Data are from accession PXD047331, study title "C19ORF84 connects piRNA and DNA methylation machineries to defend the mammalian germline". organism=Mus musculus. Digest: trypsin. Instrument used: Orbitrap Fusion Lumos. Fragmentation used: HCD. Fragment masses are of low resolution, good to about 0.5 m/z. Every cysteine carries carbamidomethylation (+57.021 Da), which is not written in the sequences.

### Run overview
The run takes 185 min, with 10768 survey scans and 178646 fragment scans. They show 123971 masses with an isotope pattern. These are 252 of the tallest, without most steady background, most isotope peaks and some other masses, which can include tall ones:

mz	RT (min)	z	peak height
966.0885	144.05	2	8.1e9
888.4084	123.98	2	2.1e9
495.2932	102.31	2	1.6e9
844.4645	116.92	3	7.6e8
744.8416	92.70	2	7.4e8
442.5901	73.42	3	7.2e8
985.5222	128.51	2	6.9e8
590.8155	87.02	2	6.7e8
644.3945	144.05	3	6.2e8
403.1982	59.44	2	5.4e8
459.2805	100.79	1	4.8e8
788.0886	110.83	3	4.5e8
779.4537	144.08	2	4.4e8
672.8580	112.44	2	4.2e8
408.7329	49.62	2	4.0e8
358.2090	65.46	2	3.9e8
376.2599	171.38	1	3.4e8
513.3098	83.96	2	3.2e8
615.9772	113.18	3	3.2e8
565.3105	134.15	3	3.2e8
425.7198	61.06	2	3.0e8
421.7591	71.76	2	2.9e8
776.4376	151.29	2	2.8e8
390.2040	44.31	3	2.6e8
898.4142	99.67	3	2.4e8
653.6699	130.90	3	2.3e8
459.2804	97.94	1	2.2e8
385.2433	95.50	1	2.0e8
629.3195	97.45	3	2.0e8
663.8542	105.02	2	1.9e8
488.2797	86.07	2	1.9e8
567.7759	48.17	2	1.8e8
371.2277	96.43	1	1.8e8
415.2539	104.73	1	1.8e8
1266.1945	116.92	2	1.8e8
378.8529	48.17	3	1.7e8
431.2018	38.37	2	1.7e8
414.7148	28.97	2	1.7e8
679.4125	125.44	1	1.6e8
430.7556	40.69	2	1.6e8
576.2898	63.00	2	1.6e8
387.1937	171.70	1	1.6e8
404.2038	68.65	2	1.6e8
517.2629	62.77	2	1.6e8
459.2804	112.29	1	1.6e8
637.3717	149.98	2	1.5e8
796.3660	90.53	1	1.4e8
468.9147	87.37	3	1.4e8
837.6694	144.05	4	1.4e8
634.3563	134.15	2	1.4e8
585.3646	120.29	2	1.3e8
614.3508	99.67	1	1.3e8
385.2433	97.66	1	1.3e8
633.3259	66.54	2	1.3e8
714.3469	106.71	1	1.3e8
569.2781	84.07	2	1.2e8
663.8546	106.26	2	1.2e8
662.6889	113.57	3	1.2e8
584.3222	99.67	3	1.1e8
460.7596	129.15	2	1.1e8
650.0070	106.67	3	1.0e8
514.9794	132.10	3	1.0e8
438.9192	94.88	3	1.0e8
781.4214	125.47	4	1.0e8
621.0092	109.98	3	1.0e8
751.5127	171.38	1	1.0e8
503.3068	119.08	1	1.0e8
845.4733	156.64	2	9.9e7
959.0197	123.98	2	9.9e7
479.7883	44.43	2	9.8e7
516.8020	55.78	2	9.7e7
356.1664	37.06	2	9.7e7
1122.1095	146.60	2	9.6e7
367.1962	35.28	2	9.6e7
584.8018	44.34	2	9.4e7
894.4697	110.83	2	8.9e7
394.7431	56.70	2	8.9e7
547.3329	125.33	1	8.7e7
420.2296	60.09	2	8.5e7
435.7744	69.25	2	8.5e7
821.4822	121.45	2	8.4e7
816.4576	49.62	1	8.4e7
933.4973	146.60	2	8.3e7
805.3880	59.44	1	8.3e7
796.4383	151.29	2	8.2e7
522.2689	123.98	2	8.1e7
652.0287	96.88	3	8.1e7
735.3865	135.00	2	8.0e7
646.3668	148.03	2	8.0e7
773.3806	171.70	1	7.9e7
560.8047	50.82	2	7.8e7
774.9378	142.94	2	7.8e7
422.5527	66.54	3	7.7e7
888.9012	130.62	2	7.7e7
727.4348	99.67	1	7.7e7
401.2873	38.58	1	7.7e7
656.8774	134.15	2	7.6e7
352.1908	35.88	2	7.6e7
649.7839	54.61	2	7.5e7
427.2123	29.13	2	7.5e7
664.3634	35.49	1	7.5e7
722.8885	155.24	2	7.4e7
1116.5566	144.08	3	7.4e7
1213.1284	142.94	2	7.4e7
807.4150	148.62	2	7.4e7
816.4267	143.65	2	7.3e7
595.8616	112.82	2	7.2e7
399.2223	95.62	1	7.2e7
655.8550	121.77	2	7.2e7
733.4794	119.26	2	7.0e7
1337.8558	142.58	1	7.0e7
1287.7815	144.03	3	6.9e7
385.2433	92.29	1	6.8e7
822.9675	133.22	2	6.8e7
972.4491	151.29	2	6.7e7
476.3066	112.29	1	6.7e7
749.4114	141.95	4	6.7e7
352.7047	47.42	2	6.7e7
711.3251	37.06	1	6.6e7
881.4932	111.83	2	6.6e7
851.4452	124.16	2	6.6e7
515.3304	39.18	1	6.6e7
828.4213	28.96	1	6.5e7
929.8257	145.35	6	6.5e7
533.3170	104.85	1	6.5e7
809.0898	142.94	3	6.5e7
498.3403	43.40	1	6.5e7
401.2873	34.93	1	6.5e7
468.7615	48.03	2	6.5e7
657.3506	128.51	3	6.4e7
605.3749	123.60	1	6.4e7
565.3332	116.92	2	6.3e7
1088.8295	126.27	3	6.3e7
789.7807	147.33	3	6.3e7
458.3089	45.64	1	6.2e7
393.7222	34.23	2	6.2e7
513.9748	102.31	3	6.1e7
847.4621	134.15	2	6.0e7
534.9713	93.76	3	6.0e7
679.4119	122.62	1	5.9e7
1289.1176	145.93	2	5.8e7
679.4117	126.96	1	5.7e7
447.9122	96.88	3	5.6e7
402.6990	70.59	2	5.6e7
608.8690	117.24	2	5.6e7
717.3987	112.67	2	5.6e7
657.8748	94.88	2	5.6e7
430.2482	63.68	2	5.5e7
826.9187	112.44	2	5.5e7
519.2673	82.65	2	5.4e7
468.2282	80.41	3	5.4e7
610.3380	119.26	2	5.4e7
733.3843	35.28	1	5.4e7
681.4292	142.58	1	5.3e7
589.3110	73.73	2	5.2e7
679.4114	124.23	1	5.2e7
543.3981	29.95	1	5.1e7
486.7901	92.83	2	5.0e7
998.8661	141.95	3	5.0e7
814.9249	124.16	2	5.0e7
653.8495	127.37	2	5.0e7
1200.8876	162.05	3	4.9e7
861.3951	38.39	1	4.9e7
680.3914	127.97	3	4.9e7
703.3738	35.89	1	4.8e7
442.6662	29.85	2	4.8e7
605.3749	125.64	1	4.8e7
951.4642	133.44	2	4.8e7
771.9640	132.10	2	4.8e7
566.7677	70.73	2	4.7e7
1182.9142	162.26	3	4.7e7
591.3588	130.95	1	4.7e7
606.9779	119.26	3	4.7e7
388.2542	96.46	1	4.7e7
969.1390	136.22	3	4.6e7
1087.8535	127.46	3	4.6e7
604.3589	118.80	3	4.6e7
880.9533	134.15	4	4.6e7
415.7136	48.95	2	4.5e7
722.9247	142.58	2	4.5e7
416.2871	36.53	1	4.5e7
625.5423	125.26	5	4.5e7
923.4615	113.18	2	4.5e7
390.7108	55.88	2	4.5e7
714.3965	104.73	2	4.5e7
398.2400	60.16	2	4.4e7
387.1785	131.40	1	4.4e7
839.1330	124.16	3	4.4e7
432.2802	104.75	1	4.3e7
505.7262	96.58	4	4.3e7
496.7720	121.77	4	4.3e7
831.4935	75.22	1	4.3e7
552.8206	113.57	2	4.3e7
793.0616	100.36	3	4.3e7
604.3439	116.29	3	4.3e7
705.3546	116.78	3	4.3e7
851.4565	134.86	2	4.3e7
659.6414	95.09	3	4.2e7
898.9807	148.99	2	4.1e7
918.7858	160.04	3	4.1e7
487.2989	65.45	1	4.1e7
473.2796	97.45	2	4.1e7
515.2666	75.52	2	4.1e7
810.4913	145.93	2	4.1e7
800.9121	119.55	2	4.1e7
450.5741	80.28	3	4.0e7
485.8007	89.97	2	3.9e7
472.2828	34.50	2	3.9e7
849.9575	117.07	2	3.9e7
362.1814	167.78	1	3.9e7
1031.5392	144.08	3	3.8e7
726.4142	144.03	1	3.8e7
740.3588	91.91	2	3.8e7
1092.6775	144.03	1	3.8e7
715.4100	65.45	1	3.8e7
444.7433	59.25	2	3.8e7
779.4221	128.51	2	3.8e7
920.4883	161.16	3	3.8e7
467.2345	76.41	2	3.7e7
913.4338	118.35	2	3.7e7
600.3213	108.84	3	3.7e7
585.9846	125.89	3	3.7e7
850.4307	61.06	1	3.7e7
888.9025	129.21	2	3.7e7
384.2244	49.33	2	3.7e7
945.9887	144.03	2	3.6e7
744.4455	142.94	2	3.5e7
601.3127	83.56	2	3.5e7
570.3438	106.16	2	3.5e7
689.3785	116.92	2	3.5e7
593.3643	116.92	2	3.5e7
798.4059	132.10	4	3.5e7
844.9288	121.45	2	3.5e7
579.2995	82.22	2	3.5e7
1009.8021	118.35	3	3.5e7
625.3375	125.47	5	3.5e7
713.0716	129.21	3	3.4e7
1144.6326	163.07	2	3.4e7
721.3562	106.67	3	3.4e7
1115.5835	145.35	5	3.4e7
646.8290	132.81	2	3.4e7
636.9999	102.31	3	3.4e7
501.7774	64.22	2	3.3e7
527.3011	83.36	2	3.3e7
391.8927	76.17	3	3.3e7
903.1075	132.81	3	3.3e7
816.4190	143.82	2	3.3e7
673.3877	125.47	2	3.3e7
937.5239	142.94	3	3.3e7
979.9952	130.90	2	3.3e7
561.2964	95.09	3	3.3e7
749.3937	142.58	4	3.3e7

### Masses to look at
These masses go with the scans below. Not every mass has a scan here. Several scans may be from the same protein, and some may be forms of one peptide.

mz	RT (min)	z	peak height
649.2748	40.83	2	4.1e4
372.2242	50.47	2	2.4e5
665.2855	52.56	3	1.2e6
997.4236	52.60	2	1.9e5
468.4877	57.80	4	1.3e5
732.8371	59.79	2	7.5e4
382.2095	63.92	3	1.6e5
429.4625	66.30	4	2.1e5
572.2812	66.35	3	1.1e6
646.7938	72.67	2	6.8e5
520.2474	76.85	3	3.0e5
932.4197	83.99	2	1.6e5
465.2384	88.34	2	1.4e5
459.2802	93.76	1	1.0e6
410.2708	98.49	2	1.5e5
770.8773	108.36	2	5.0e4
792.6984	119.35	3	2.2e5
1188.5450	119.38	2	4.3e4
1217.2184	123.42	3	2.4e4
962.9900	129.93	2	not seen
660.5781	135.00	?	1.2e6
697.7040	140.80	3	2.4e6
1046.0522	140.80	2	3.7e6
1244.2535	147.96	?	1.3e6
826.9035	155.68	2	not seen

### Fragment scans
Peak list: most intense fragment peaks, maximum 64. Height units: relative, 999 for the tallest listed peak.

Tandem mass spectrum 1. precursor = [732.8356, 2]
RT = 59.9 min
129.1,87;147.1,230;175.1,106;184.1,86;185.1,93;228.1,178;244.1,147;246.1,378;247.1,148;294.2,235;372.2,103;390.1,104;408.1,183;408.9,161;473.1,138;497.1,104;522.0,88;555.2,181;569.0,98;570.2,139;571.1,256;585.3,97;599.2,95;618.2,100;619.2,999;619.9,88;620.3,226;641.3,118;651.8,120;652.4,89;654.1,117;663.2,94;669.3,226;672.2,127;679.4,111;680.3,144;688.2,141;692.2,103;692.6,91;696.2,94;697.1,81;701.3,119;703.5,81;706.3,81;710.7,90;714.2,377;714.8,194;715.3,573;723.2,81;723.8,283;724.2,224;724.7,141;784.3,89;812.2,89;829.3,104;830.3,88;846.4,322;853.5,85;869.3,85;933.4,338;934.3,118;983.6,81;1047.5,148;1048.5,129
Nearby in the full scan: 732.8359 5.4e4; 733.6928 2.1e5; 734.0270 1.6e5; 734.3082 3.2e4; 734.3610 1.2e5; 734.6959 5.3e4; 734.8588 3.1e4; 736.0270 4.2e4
Assigned peaks: y1-H2O+ at 129.1; y1+ at 147.1; b2+ at 175.1; y2+ at 294.2; a4+ at 390.1; b6+ at 619.2; b7-H2O+ at 714.2; b7-NH3+ or y6-H2O+ at 715.3; parent-H2O++ at 723.8; b8-NH3+ at 829.3; y7+ at 846.4; y8+ at 933.4; y8+ M+1 at 934.3; y9+ at 1047.5
ID: SSENNSLNPEVM[+15.9949]K [high]
Source protein: Isoform 2 of Chromodomain Y-like protein (Cdyl, Q9WTK2-2) (or a close relative)

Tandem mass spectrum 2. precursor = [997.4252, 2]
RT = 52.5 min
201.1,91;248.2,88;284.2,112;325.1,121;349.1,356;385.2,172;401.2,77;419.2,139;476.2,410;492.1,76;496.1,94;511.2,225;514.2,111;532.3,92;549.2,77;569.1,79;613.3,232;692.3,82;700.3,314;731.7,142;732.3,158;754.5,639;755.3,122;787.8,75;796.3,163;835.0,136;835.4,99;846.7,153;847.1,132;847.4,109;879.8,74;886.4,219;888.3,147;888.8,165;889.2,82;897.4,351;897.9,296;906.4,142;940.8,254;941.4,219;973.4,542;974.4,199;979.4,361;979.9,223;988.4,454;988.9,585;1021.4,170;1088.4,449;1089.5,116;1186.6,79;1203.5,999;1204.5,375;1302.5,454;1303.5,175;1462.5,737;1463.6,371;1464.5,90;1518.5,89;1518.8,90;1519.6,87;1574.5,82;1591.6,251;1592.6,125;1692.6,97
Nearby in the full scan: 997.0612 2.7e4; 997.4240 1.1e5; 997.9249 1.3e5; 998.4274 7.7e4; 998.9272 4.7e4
Assigned peaks: b2+ at 201.1; y2+ at 248.2; b3-H2O+ at 284.2; b4-H2O+ at 385.2; y4-H2O+ at 401.2; y4+ at 419.2; y5+ at 476.2; b5-H2O+ at 514.2; b5+ at 532.3; y6+ at 613.3; b6+ at 692.3; y7+ at 700.3; y14++ at 731.7; y15++ at 796.3; y16++ at 846.7; y9+ at 886.4; b8-H2O+ at 888.3; y17++ at 897.4; b8+ at 906.4; y18++ at 940.8; y10+ at 973.4; y10+ M+1 at 974.4; parent-H2O++ at 988.4; b9+ at 1021.4; y11+ at 1088.4; y11+ M+1 at 1089.5; y12-NH3+ at 1186.6; y12+ at 1203.5; y12+ M+1 at 1204.5; y13+ at 1302.5; y13+ M+1 at 1303.5; y14+ at 1462.5; y14+ M+1 at 1463.6; b14+ at 1518.5; y15-NH3+ at 1574.5; y15+ at 1591.6; y15+ M+1 at 1592.6; y16+ at 1692.6
ID: LSTTECVDDSGESHGGNTK [high]
Source protein: Peroxidasin homolog (Pxdn, Q3UQ28)

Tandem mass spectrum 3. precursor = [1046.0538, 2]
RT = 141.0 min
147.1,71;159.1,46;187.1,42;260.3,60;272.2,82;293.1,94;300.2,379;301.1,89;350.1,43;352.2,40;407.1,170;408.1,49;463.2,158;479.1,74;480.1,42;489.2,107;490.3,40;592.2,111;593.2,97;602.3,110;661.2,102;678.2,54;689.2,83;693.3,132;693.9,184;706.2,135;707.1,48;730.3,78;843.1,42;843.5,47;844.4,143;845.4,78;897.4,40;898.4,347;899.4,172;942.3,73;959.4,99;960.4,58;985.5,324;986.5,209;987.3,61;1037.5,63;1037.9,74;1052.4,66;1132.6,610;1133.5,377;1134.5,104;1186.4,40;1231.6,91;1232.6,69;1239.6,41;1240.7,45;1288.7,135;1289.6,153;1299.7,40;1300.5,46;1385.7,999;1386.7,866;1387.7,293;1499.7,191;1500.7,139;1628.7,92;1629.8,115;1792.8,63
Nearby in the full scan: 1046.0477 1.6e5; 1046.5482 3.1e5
Assigned peaks: y1+ at 147.1; immonium W at 159.1; y2+ at 260.3; a2+ at 272.2; b2+ at 300.2; b3+ at 463.2; y4+ at 489.2; y4+ M+1 at 490.3; b4+ at 592.2; y5+ at 602.3; a5+ at 678.2; b5-NH3+ at 689.2; y13++ at 693.3; b5+ at 706.2; b5+ M+1 at 707.1; y6+ at 730.3; y8+ at 898.4; y8+ M+1 at 899.4; b8-NH3+ at 942.3; b8+ at 959.4; b8+ M+1 at 960.4; y9+ at 985.5; y9+ M+1 at 986.5; y10+ at 1132.6; y10+ M+1 at 1133.5; y11+ at 1231.6; y11+ M+1 at 1232.6; y12+ at 1288.7; y13+ at 1385.7; y13+ M+1 at 1386.7; y14+ at 1499.7; y14+ M+1 at 1500.7; y15+ at 1628.7; y15+ M+1 at 1629.8
ID: LWYENPGVFSPAQLTQLK [high]
Source protein: Peroxidasin homolog (Pxdn, Q3UQ28)

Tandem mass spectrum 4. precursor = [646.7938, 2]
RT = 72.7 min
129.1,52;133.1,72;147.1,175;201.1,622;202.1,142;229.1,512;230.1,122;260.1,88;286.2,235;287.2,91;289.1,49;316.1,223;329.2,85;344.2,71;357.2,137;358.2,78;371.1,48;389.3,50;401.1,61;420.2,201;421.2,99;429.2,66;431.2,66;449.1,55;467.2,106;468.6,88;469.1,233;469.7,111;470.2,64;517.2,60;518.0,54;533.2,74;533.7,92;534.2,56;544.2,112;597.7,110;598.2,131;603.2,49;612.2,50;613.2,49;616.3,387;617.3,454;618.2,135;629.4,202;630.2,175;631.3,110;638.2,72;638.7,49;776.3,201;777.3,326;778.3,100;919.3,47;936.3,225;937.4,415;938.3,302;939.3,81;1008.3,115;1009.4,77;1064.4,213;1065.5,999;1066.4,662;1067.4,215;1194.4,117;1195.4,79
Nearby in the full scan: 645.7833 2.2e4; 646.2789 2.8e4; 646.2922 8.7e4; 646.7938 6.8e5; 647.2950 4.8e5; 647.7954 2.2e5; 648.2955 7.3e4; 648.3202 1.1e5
Assigned peaks: y1-H2O+ at 129.1; y1+ at 147.1; a2+ at 201.1; b2+ at 229.1; y2+ at 260.1; b3+ at 286.2; a4+ at 329.2; b4+ at 357.2; y3+ at 420.2; y7++ at 469.1; b5+ at 517.2; y10++ at 597.7; y5+ at 616.3; y6+ at 776.3; y7-NH3+ at 919.3; y7+ at 936.3; y9+ at 1064.4
ID: VEGACCPVCLK [high]
Source protein: Peroxidasin homolog (Pxdn, Q3UQ28)

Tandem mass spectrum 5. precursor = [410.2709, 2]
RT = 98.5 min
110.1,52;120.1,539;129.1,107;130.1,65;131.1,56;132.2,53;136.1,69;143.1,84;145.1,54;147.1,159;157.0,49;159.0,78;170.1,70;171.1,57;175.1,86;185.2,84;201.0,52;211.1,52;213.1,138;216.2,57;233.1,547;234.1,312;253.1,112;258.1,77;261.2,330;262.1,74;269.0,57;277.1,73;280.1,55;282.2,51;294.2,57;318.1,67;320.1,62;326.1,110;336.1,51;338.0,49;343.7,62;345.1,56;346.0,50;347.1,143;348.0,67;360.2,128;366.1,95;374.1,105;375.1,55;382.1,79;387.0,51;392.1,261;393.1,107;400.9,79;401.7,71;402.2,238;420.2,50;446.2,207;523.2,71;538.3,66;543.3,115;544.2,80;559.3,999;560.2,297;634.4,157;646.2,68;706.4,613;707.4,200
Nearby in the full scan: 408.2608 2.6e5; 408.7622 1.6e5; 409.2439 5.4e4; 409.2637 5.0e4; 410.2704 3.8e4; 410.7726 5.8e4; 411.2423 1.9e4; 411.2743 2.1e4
Assigned peaks: immonium F at 120.1; y1-H2O+ at 129.1; y1+ at 147.1; y2-H2O+ at 216.2; a2+ at 233.1; y2+ at 234.1; b2+ at 261.2; y3+ at 347.1; b3+ at 374.1; y4+ at 446.2; y5+ at 559.3; y5+ M+1 at 560.2; y6+ at 706.4; y6+ M+1 at 707.4
ID: IFLVISK [fairly high]
Source protein: RNA-binding protein 45 (Rbm45, Q8BHN5)

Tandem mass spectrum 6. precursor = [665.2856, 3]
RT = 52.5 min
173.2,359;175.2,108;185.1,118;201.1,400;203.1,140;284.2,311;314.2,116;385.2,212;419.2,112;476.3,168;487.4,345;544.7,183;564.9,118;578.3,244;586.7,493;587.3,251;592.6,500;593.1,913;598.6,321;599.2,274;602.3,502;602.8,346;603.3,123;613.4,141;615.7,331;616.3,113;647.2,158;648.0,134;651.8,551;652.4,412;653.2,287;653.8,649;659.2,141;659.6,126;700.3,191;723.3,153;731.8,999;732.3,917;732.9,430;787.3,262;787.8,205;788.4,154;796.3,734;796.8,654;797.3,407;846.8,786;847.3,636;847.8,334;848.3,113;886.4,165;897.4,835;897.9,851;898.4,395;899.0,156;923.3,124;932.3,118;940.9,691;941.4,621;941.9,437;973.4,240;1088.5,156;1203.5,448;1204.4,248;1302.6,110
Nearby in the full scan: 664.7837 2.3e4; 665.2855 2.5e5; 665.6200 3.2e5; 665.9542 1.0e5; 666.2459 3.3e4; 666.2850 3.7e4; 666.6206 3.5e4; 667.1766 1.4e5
The same neutral mass as scan 2, at another charge and at about the same time. The peaks in common include scan 2's y11+, y12+, y13+, y14++, y15++, y16++, y17++ and y18++.
Assigned peaks: a2+ at 173.2; b2+ at 201.1; b3-H2O+ at 284.2; b4-H2O+ at 385.2; y4+ at 419.2; y5+ at 476.3; y10++ at 487.4; y11++ at 544.7; y17+++ at 598.6; y12++ at 602.3; y6+ at 613.4; y13++ at 651.8; parent-H2O+++ at 659.6; y7+ at 700.3; y14++ at 731.8; y15-H2O++ at 787.3; y15++ at 796.3; y16++ at 846.8; y9+ at 886.4; y17++ at 897.9; y18++ at 940.9; y10+ at 973.4; y11+ at 1088.5; y12+ at 1203.5; y12+ M+1 at 1204.4; y13+ at 1302.6
ID: LSTTECVDDSGESHGGNTK [high]
Source protein: Peroxidasin homolog (Pxdn, Q3UQ28)

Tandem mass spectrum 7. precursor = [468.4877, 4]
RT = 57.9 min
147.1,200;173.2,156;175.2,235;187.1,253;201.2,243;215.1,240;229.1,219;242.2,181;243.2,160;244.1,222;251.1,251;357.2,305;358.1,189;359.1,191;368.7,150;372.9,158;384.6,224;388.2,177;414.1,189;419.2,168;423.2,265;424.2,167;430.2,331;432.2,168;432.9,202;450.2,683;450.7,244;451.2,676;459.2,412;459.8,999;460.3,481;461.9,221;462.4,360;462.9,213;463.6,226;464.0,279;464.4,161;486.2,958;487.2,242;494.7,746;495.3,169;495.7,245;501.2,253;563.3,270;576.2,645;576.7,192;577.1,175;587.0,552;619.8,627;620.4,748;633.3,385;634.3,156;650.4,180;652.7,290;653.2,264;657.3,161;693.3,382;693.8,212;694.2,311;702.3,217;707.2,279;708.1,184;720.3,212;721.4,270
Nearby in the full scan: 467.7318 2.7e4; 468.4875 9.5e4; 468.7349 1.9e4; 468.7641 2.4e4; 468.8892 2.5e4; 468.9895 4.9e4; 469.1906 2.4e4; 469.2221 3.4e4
Assigned peaks: y1+ at 175.2; b2+ at 244.1; b3+ at 357.2; y7++ at 430.2; b4+ at 486.2; b4+ M+1 at 487.2; y8++ at 494.7; y4+ at 501.2; y9++ at 576.2; y10++ at 619.8; b5+ at 633.3; b5+ M+1 at 634.3; y11++ at 693.3; b6+ at 720.3
ID: RSLEFSYEDDKPTKR [high]
Source protein: Peroxidasin homolog (Pxdn, Q3UQ28)

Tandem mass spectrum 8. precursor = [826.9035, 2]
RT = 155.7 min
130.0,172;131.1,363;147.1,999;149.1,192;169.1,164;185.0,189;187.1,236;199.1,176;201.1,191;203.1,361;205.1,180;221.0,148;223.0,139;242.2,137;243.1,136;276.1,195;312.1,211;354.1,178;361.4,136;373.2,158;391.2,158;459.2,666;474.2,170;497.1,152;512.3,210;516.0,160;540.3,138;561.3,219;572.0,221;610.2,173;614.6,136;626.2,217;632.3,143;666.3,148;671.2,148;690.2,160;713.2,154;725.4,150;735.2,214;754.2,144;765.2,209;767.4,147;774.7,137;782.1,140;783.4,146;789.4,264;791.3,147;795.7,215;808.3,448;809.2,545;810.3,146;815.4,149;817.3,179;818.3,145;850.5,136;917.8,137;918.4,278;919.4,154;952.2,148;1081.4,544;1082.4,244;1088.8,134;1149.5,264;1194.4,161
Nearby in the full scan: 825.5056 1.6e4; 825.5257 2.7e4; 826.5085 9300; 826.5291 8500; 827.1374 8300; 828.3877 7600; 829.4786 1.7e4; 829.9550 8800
Assigned peaks: y1-NH3+ at 130.0; y1+ at 147.1; b2+ at 201.1; b3-H2O+ at 312.1; b4+ at 459.2; y4+ at 474.2; y5+ at 561.3; y6+ at 690.2; b6+ at 735.2; y7+ at 789.4; y8+ at 918.4; y8+ M+1 at 919.4; y9+ at 1081.4; y9+ M+1 at 1082.4; y10+ at 1194.4
ID: [+42.0106]-ASEELYEVESIVDK [fairly high]
Source protein: Isoform 2 of Chromodomain Y-like protein (Cdyl, Q9WTK2-2)

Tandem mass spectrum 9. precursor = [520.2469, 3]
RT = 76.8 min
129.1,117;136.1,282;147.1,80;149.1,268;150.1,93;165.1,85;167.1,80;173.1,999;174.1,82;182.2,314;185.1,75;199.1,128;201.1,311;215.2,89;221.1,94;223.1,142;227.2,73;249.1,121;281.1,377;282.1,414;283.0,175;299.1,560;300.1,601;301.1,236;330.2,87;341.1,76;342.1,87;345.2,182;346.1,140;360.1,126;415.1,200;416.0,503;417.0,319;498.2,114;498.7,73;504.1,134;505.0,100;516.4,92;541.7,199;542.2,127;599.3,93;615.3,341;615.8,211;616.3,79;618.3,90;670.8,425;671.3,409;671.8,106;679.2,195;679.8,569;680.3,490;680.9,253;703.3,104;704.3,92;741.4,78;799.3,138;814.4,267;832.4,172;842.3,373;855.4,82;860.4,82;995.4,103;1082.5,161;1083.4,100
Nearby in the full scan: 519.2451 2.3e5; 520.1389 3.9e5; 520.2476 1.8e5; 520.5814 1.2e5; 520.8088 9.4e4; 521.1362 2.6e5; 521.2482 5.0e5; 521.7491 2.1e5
Assigned peaks: y1-H2O+ at 129.1; immonium Y at 136.1; y1+ at 147.1; a2+ at 173.1; b2+ at 201.1; b3+ at 330.2; y3+ at 345.2; y8++ at 498.2; y9++ at 541.7; y10++ at 615.3; y11++ at 679.8; y6+ at 703.3; y7+ at 832.4; y8+ at 995.4; y9+ at 1082.5; y9+ M+1 at 1083.4
ID: SLEFSYEDDKPTK [high]
Source protein: Peroxidasin homolog (Pxdn, Q3UQ28)

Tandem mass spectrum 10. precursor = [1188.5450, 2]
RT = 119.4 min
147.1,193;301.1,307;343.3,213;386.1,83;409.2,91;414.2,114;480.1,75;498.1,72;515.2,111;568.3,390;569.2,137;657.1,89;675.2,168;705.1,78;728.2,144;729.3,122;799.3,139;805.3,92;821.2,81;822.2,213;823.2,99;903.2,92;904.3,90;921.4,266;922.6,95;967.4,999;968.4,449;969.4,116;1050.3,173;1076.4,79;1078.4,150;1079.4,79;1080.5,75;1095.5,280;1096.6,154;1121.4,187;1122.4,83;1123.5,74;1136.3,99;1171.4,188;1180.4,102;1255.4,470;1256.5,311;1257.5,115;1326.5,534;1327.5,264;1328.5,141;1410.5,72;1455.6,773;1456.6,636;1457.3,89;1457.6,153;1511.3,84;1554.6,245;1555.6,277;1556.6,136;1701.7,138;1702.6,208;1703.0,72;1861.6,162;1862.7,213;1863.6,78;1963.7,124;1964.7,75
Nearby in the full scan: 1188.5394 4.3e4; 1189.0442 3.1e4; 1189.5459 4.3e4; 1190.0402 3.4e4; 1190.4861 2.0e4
Assigned peaks: y1+ at 147.1; b3+ at 301.1; y3+ at 343.3; a4+ at 386.1; b4+ at 414.2; b5-NH3+ at 498.1; b5+ at 515.2; y5+ at 568.3; y5+ M+1 at 569.2; b6-H2O+ at 657.1; b6+ at 675.2; y6+ or y13++ at 728.2; y7+ at 799.3; b7-NH3+ at 805.3; b7+ at 822.2; b7+ M+1 at 823.2; b8-H2O+ at 903.2; b8+ at 921.4; b8+ M+1 at 922.6; y9+ at 967.4; y9+ M+1 at 968.4; b9+ at 1050.3; y10-NH3+ at 1078.4; y10-NH3+ M+1 at 1079.4; y10+ at 1095.5; y10+ M+1 at 1096.6; b10+ at 1121.4; b10+ M+1 at 1122.4; y11+ at 1255.4; y11+ M+1 at 1256.5; y12+ at 1326.5; y12+ M+1 at 1327.5; y13+ at 1455.6; y13+ M+1 at 1456.6; y14+ at 1554.6; y14+ M+1 at 1555.6; y15+ at 1701.7
ID: N[+0.9840]GQITCFVEACQPAACPQPVK [fairly high]
Source protein: Peroxidasin homolog (Pxdn, Q3UQ28)

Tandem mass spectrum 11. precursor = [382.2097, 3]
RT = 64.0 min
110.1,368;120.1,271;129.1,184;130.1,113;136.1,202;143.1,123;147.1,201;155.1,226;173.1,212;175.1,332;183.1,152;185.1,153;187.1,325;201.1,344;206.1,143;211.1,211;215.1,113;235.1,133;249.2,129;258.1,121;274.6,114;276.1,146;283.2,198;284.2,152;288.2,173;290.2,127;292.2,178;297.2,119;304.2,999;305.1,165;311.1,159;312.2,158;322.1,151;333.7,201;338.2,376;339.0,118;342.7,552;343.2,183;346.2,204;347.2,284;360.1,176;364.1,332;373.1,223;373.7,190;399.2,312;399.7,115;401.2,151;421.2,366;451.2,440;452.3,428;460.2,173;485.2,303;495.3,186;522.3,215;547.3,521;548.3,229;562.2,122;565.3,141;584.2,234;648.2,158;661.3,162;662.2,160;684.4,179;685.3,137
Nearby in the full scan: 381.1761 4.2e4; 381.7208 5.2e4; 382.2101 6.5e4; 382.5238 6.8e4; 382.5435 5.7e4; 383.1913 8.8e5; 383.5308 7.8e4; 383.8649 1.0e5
Assigned peaks: immonium H at 110.1; a1+ at 120.1; y1+ at 175.1; b2+ at 235.1; y2-H2O+ at 258.1; y2+ at 276.1; y8+++ at 304.2; y6++ at 342.7; y3+ at 347.2; y7++ at 399.2; y4+ at 460.2; y5+ at 547.3; y5+ M+1 at 548.3; y6+ at 684.4
ID: M[+15.9949]SLIHSIATR [high]
Source protein: Mediator of RNA polymerase II transcription subunit 23 (Med23, Q80YQ2)

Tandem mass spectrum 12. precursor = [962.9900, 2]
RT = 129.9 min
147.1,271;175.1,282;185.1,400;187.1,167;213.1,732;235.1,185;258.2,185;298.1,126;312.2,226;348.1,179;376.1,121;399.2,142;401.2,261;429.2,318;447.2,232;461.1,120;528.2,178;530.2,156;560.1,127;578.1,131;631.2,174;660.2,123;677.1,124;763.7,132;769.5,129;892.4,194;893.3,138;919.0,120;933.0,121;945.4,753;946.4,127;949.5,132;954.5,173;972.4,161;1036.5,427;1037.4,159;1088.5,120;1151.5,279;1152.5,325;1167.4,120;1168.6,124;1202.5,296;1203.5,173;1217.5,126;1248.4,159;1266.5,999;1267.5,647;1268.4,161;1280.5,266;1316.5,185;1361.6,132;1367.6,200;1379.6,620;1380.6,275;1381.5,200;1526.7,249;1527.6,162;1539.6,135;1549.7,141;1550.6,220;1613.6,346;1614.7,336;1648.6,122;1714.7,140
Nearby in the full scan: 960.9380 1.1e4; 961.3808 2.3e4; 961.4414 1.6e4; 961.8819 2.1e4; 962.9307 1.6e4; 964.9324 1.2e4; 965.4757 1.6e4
Assigned peaks: y1+ at 175.1; a2+ at 185.1; b2+ at 213.1; b3+ at 312.2; b4+ at 399.2; y3+ at 401.2; b5-H2O+ at 528.2; y4+ at 530.2; y5+ at 631.2; y7+ at 892.4; y7+ M+1 at 893.3; y9+ at 1036.5; y9+ M+1 at 1037.4; y10+ at 1151.5; y11+ at 1266.5; y11+ M+1 at 1267.5; y12-H2O+ at 1361.6; y12+ at 1379.6; y12+ M+1 at 1380.6; y13+ at 1526.7; y13+ M+1 at 1527.6; y14+ at 1613.6; y14+ M+1 at 1614.7
ID: IVVSFLDDGSNM[+15.9949]TELIR [high]
Source protein: RNA-binding protein 45 (Rbm45, Q8BHN5)

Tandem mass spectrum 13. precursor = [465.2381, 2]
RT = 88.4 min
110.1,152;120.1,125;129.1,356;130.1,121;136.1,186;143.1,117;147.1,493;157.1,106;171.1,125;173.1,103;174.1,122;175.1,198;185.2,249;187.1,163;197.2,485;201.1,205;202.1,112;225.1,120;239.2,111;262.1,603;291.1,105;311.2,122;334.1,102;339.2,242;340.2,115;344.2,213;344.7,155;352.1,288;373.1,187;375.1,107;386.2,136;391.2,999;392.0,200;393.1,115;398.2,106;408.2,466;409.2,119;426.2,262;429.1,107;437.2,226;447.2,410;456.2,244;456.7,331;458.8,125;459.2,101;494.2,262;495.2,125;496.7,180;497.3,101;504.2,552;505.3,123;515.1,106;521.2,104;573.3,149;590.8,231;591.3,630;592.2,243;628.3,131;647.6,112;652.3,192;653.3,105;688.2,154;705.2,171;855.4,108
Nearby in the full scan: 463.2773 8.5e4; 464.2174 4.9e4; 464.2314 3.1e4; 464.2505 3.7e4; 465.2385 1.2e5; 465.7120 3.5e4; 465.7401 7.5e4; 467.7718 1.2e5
Assigned peaks: y1-H2O+ at 157.1; y1+ at 175.1; a2+ at 197.2; b2+ at 225.1; y2+ at 262.1; a3+ at 311.2; b3+ at 339.2; y3+ at 391.2; y3+ M+1 at 392.0; b4-H2O+ at 408.2; b4+ at 426.2; parent-H2O++ at 456.7; y4+ at 504.2; y4+ M+1 at 505.3; b5-H2O+ at 521.2; y5+ at 591.3; y5+ M+1 at 592.2
ID: [-17.0265]-QINSLESR [high]
Source protein: Peroxidasin homolog (Pxdn, Q3UQ28)

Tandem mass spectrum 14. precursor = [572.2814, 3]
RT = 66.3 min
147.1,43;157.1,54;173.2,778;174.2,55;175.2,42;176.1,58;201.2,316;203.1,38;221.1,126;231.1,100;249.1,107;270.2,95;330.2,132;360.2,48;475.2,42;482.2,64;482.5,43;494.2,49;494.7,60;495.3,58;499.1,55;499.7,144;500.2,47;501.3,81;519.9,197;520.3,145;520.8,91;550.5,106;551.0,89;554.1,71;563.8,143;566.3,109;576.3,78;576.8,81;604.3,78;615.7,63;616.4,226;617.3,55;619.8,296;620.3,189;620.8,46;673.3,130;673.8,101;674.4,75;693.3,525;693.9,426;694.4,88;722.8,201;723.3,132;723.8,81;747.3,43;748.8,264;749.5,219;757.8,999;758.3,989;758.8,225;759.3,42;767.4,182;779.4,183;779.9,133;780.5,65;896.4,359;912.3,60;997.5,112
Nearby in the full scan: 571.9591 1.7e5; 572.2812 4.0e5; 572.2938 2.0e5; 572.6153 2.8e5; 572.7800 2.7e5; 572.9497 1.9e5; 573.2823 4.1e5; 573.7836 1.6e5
Against scan 7, the neutral mass is about 156.10 Da lighter. The peaks in common include scan 7's y4+, y8++, y9++, y10++ and y11++. Shifted by that mass: that scan's b3+ to 201.2 (b2+ here), b4+ to 330.2 (b3+ here).
Assigned peaks: y1-H2O+ at 157.1; a2+ at 173.2; b2+ at 201.2; b3+ at 330.2; y8++ at 494.7; y4+ at 501.3; parent-H2O+++ at 566.3; y9++ at 576.3; y10++ at 619.8; y11++ at 693.3; y12++ at 757.8
ID: SLEFSYEDDKPTKR [high]
Source protein: Peroxidasin homolog (Pxdn, Q3UQ28)

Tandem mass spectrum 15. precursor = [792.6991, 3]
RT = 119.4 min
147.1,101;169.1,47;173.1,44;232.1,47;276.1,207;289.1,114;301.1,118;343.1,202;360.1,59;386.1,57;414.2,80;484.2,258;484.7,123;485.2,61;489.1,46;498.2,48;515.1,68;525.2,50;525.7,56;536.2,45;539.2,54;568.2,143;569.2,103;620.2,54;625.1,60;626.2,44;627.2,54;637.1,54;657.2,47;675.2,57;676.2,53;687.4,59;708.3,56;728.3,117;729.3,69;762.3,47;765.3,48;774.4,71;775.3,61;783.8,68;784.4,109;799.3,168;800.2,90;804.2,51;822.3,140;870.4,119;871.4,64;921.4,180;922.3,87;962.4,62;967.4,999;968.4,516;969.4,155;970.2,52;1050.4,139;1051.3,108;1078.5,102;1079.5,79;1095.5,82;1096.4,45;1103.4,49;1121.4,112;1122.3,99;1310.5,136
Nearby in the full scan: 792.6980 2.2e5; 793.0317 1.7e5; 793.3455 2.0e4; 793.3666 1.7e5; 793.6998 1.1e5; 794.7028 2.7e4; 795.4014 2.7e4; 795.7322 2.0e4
The same neutral mass as scan 10, at another charge and at about the same time. Shared peaks include scan 10's b9+, b10+, y1+, y3+, y5+, y7+, y9+ and y10+.
Assigned peaks: y1+ at 147.1; b2+ at 173.1; b3+ at 301.1; y3+ at 343.1; a4+ at 386.1; b4+ at 414.2; y9++ at 484.2; b5-NH3+ at 498.2; b5+ at 515.1; y5+ at 568.2; b6-H2O+ at 657.2; b6+ at 675.2; y6+ or y13++ at 728.3; y7+ at 799.3; y7+ M+1 at 800.2; b7-H2O+ at 804.2; b7+ at 822.3; y8+ at 870.4; y8+ M+1 at 871.4; b8+ at 921.4; b8+ M+1 at 922.3; y9+ at 967.4; y9+ M+1 at 968.4; b9+ at 1050.4; b9+ M+1 at 1051.3; y10-NH3+ at 1078.5; y10-NH3+ M+1 at 1079.5; y10+ at 1095.5; y10+ M+1 at 1096.4; b10-H2O+ at 1103.4; b10+ at 1121.4; b10+ M+1 at 1122.3
ID: N[+0.9840]GQITCFVEACQPAACPQPVK [high]
Source protein: Peroxidasin homolog (Pxdn, Q3UQ28)

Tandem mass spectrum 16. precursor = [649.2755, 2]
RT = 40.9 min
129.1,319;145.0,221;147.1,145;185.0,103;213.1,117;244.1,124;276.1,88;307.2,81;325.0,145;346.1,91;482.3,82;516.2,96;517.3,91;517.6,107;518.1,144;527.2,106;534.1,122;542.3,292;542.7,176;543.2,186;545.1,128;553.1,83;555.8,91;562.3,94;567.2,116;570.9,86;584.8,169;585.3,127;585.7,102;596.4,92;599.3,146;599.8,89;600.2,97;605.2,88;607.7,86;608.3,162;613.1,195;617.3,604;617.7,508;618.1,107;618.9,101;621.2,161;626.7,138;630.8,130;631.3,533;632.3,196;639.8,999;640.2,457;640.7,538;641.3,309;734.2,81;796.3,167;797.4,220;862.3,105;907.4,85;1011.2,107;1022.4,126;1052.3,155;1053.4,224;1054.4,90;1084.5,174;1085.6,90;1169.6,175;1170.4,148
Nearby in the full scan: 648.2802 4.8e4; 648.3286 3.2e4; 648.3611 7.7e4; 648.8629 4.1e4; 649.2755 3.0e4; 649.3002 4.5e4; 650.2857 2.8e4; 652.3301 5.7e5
Assigned peaks: y1-H2O+ at 129.1; y1+ at 147.1; b2+ at 244.1; y2+ at 307.2; y8++ at 527.2; y9++ at 584.8; y4+ at 596.4; parent-H2O++ at 639.8; y6+ at 796.3; y8+ at 1053.4; y8+ M+1 at 1054.4
ID: KDPCTVCECK picked at isotope +1 [high]
Source protein: Peroxidasin homolog (Pxdn, Q3UQ28)

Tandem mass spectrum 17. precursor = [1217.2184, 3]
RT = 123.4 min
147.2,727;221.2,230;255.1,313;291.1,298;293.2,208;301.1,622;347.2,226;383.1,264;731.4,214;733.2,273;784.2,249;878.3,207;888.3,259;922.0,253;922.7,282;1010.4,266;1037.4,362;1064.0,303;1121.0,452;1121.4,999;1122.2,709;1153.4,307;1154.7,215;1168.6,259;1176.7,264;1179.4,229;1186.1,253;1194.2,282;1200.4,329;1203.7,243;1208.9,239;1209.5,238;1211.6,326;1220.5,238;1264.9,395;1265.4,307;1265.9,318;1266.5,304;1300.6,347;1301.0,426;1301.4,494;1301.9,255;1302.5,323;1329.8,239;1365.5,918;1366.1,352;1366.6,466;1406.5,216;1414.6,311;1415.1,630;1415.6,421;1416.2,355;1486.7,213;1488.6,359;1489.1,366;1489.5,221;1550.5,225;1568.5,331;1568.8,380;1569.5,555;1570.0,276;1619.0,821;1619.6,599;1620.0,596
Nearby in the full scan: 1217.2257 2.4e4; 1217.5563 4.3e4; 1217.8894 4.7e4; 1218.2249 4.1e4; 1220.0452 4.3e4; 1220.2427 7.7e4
Assigned peaks: y1+ at 147.2; b3+ at 301.1; y18++ at 1037.4; y20++ at 1121.0; parent-H2O+++ at 1211.6; b22-H2O++ or b22-NH3++ at 1220.5; y22++ at 1264.9; y23++ at 1301.0; y24++ at 1365.5; y25++ at 1415.1; y26++ or b13-H2O+ at 1488.6; y27++ at 1568.5; y28++ at 1619.0
ID: N[+0.9840]GQITCFVEACQPAACPQPVKVEGACCPVCLK [very low]; alternatively NGQITCFVEACQPAACPQ[+0.9840]PVKVEGACCPVCLK [very low]
The fragments leave the site open.
Source protein: Peroxidasin homolog (Pxdn, Q3UQ28), if the peptide is right

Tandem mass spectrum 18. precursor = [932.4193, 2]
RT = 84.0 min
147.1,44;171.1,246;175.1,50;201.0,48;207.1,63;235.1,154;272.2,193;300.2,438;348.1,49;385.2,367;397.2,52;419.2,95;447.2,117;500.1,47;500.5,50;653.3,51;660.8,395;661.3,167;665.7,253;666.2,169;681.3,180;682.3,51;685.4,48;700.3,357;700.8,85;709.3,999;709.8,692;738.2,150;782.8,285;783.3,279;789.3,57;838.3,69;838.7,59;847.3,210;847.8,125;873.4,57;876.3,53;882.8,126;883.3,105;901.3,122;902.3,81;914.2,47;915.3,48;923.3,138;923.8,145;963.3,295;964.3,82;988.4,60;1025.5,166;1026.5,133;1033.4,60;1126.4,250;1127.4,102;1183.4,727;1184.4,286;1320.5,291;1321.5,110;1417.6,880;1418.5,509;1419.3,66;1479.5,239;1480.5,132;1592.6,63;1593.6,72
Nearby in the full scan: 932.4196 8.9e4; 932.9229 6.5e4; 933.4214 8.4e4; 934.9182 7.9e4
Assigned peaks: b2+ at 171.1; y1+ at 175.1; y2+ or a3+ at 272.2; b3+ at 300.2; y3+ at 385.2; a4+ at 419.2; b4+ at 447.2; y4+ at 500.1; a6+ at 653.3; y11++ at 660.8; b6+ at 681.3; b6+ M+1 at 682.3; y12-H2O++ at 700.3; y12++ at 709.3; b7+ at 738.2; y13++ at 782.8; y6+ at 789.3; y14-H2O++ at 838.3; y14++ at 847.3; a8+ at 873.4; y7+ at 876.3; y15++ at 882.8; b8+ at 901.3; b8+ M+1 at 902.3; parent-H2O++ at 923.3; y8+ at 963.3; y8+ M+1 at 964.3; b9+ at 988.4; y9+ at 1126.4; y9+ M+1 at 1127.4; y10+ at 1183.4; y10+ M+1 at 1184.4; y11+ at 1320.5; y11+ M+1 at 1321.5; y12+ at 1417.6; y12+ M+1 at 1418.5; b13+ at 1479.5; b13+ M+1 at 1480.5; b14+ at 1592.6; b14+ M+1 at 1593.6
ID: VAEFPHGYSSCEDIPR [high]
Source protein: Peroxidasin homolog (Pxdn, Q3UQ28)

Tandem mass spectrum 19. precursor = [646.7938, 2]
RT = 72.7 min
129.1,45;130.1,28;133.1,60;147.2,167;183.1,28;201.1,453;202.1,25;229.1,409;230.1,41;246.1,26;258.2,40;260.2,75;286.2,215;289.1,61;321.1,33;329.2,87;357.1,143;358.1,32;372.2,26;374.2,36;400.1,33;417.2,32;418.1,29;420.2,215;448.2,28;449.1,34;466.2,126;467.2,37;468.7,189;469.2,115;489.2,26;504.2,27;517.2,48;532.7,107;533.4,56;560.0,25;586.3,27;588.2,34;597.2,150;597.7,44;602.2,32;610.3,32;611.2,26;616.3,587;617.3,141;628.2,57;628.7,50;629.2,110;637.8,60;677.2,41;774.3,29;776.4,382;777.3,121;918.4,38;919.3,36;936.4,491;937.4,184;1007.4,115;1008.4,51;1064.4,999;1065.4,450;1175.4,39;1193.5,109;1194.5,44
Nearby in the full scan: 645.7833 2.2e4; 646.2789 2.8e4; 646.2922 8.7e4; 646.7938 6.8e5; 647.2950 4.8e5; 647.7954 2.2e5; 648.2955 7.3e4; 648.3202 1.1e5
The same precursor as scan 4 and at about the same time. Recurring here: that scan's y2+, y3+, y5+, y6+, y7+, y7++, y9+ and y10++.
Assigned peaks: y1-H2O+ at 129.1; y1+ at 147.2; a2+ at 201.1; b2+ at 229.1; a3+ at 258.2; y2+ at 260.2; b3+ at 286.2; a4+ at 329.2; b4+ at 357.1; b4+ M+1 at 358.1; y3+ at 420.2; y7++ at 468.7; a5+ at 489.2; y8++ at 504.2; b5+ at 517.2; y9++ at 532.7; y10++ at 597.2; y5+ at 616.3; y5+ M+1 at 617.3; parent-H2O++ at 637.8; b6+ at 677.2; b7+ at 774.3; y6+ at 776.4; y6+ M+1 at 777.3; y7-H2O+ at 918.4; y7+ at 936.4; y7+ M+1 at 937.4; y8+ at 1007.4; y8+ M+1 at 1008.4; y9+ at 1064.4; y9+ M+1 at 1065.4; y10-H2O+ at 1175.4; y10+ at 1193.5; y10+ M+1 at 1194.5
ID: VEGACCPVCLK [high]
Source protein: Peroxidasin homolog (Pxdn, Q3UQ28)

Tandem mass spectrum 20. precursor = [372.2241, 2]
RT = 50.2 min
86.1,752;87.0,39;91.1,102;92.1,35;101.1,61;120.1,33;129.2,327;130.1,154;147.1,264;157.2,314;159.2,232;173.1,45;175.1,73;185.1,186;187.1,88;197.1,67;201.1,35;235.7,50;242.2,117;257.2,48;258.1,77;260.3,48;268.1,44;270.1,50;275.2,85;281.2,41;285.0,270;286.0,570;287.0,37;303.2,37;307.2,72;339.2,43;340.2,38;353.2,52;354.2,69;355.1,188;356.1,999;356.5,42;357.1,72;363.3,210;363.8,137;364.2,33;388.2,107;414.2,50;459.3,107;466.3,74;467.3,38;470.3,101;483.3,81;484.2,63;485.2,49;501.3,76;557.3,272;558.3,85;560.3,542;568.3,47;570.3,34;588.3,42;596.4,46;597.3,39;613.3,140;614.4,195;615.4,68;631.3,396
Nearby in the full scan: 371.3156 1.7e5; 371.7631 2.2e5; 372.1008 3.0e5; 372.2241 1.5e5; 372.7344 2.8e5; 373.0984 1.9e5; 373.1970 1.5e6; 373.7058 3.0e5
Assigned peaks: a1+ at 101.1; y1-H2O+ at 129.2; y1+ at 147.1; y2-H2O+ at 257.2; y2+ at 275.2; parent-H2O++ at 363.3; y4-H2O+ at 483.3; y4+ at 501.3
ID: KGGPEKK [medium]; alternatively QGVAQLK [very low]
More than one peptide fits the precursor and some of the fragments.

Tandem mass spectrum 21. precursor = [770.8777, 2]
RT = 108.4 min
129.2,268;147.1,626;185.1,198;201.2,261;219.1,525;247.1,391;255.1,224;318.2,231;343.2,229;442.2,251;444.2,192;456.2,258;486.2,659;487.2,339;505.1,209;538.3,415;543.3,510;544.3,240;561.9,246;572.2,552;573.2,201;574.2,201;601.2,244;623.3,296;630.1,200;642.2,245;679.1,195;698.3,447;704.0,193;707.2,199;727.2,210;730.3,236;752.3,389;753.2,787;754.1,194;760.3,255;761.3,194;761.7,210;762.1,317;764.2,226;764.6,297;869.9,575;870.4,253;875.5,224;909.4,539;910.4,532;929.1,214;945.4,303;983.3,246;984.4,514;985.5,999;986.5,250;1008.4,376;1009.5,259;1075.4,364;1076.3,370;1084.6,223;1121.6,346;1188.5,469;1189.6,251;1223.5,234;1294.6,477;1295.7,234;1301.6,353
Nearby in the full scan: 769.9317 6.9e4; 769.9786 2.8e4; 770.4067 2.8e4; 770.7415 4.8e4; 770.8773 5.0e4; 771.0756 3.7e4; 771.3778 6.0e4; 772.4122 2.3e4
Assigned peaks: y1-H2O+ at 129.2; y1+ at 147.1; a2+ at 219.1; b2+ at 247.1; b3+ at 318.2; y7+ at 760.3; parent-H2O++ at 762.1; b7-NH3+ at 764.2; y9+ at 945.4; y11+ at 1223.5; y12+ at 1294.6; y12+ M+1 at 1295.7
ID: M[+15.9949]VADYANASVGLWK [fairly high]
Source protein: Epithelial membrane protein 1 (Emp1, P47801)

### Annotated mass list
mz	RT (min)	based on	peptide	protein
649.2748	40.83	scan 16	KDPCTVCECK picked at isotope +1	Pxdn
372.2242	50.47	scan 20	KGGPEKK (uncertain)	-
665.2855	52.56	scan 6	LSTTECVDDSGESHGGNTK	Pxdn
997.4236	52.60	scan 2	LSTTECVDDSGESHGGNTK	Pxdn
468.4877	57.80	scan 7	RSLEFSYEDDKPTKR	Pxdn
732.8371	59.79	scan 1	SSENNSLNPEVM[+15.9949]K	Cdyl (or a close relative)
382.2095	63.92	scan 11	M[+15.9949]SLIHSIATR	Med23
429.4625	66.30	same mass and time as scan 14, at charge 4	SLEFSYEDDKPTKR	Pxdn
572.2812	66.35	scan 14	SLEFSYEDDKPTKR	Pxdn
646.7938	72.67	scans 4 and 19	VEGACCPVCLK	Pxdn
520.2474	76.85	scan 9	SLEFSYEDDKPTK	Pxdn
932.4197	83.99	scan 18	VAEFPHGYSSCEDIPR	Pxdn
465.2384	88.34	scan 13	[-17.0265]-QINSLESR	Pxdn
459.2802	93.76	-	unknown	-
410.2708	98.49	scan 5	IFLVISK	Rbm45
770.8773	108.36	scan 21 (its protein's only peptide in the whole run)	M[+15.9949]VADYANASVGLWK	Emp1 (rests on one peptide)
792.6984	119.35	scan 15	N[+0.9840]GQITCFVEACQPAACPQPVK	Pxdn
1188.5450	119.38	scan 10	N[+0.9840]GQITCFVEACQPAACPQPVK	Pxdn
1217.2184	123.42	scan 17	N[+0.9840]GQITCFVEACQPAACPQPVKVEGACCPVCLK (only a guess)	Pxdn, if the peptide is right
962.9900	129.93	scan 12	IVVSFLDDGSNM[+15.9949]TELIR	Rbm45
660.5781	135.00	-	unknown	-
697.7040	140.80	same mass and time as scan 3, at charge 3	LWYENPGVFSPAQLTQLK	Pxdn
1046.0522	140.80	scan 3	LWYENPGVFSPAQLTQLK	Pxdn
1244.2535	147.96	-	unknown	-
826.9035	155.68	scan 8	[+42.0106]-ASEELYEVESIVDK	Cdyl

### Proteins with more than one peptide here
- Scans 1 and 8: 2 peptides of Isoform 2 of Chromodomain Y-like protein (Cdyl, Q9WTK2-2). These scans cover residues 2-15 and 307-319 of its 544 residues. 1 of the peptides could also come from a close relative.
- Scans 2, 3, 4, 6, 7, 9, 10, 13, 14, 15, 16, 18 and 19: 10 peptides of Peroxidasin homolog (Pxdn, Q3UQ28). These scans cover residues 1246-1263, 1288-1303, 1333-1347, 1398-1424 and 1427-1468 of its 1475 residues. Scan 17 may belong here too.
- Scans 5 and 12: 2 peptides of RNA-binding protein 45 (Rbm45, Q8BHN5). These scans cover residues 28-34 and 317-333 of its 476 residues.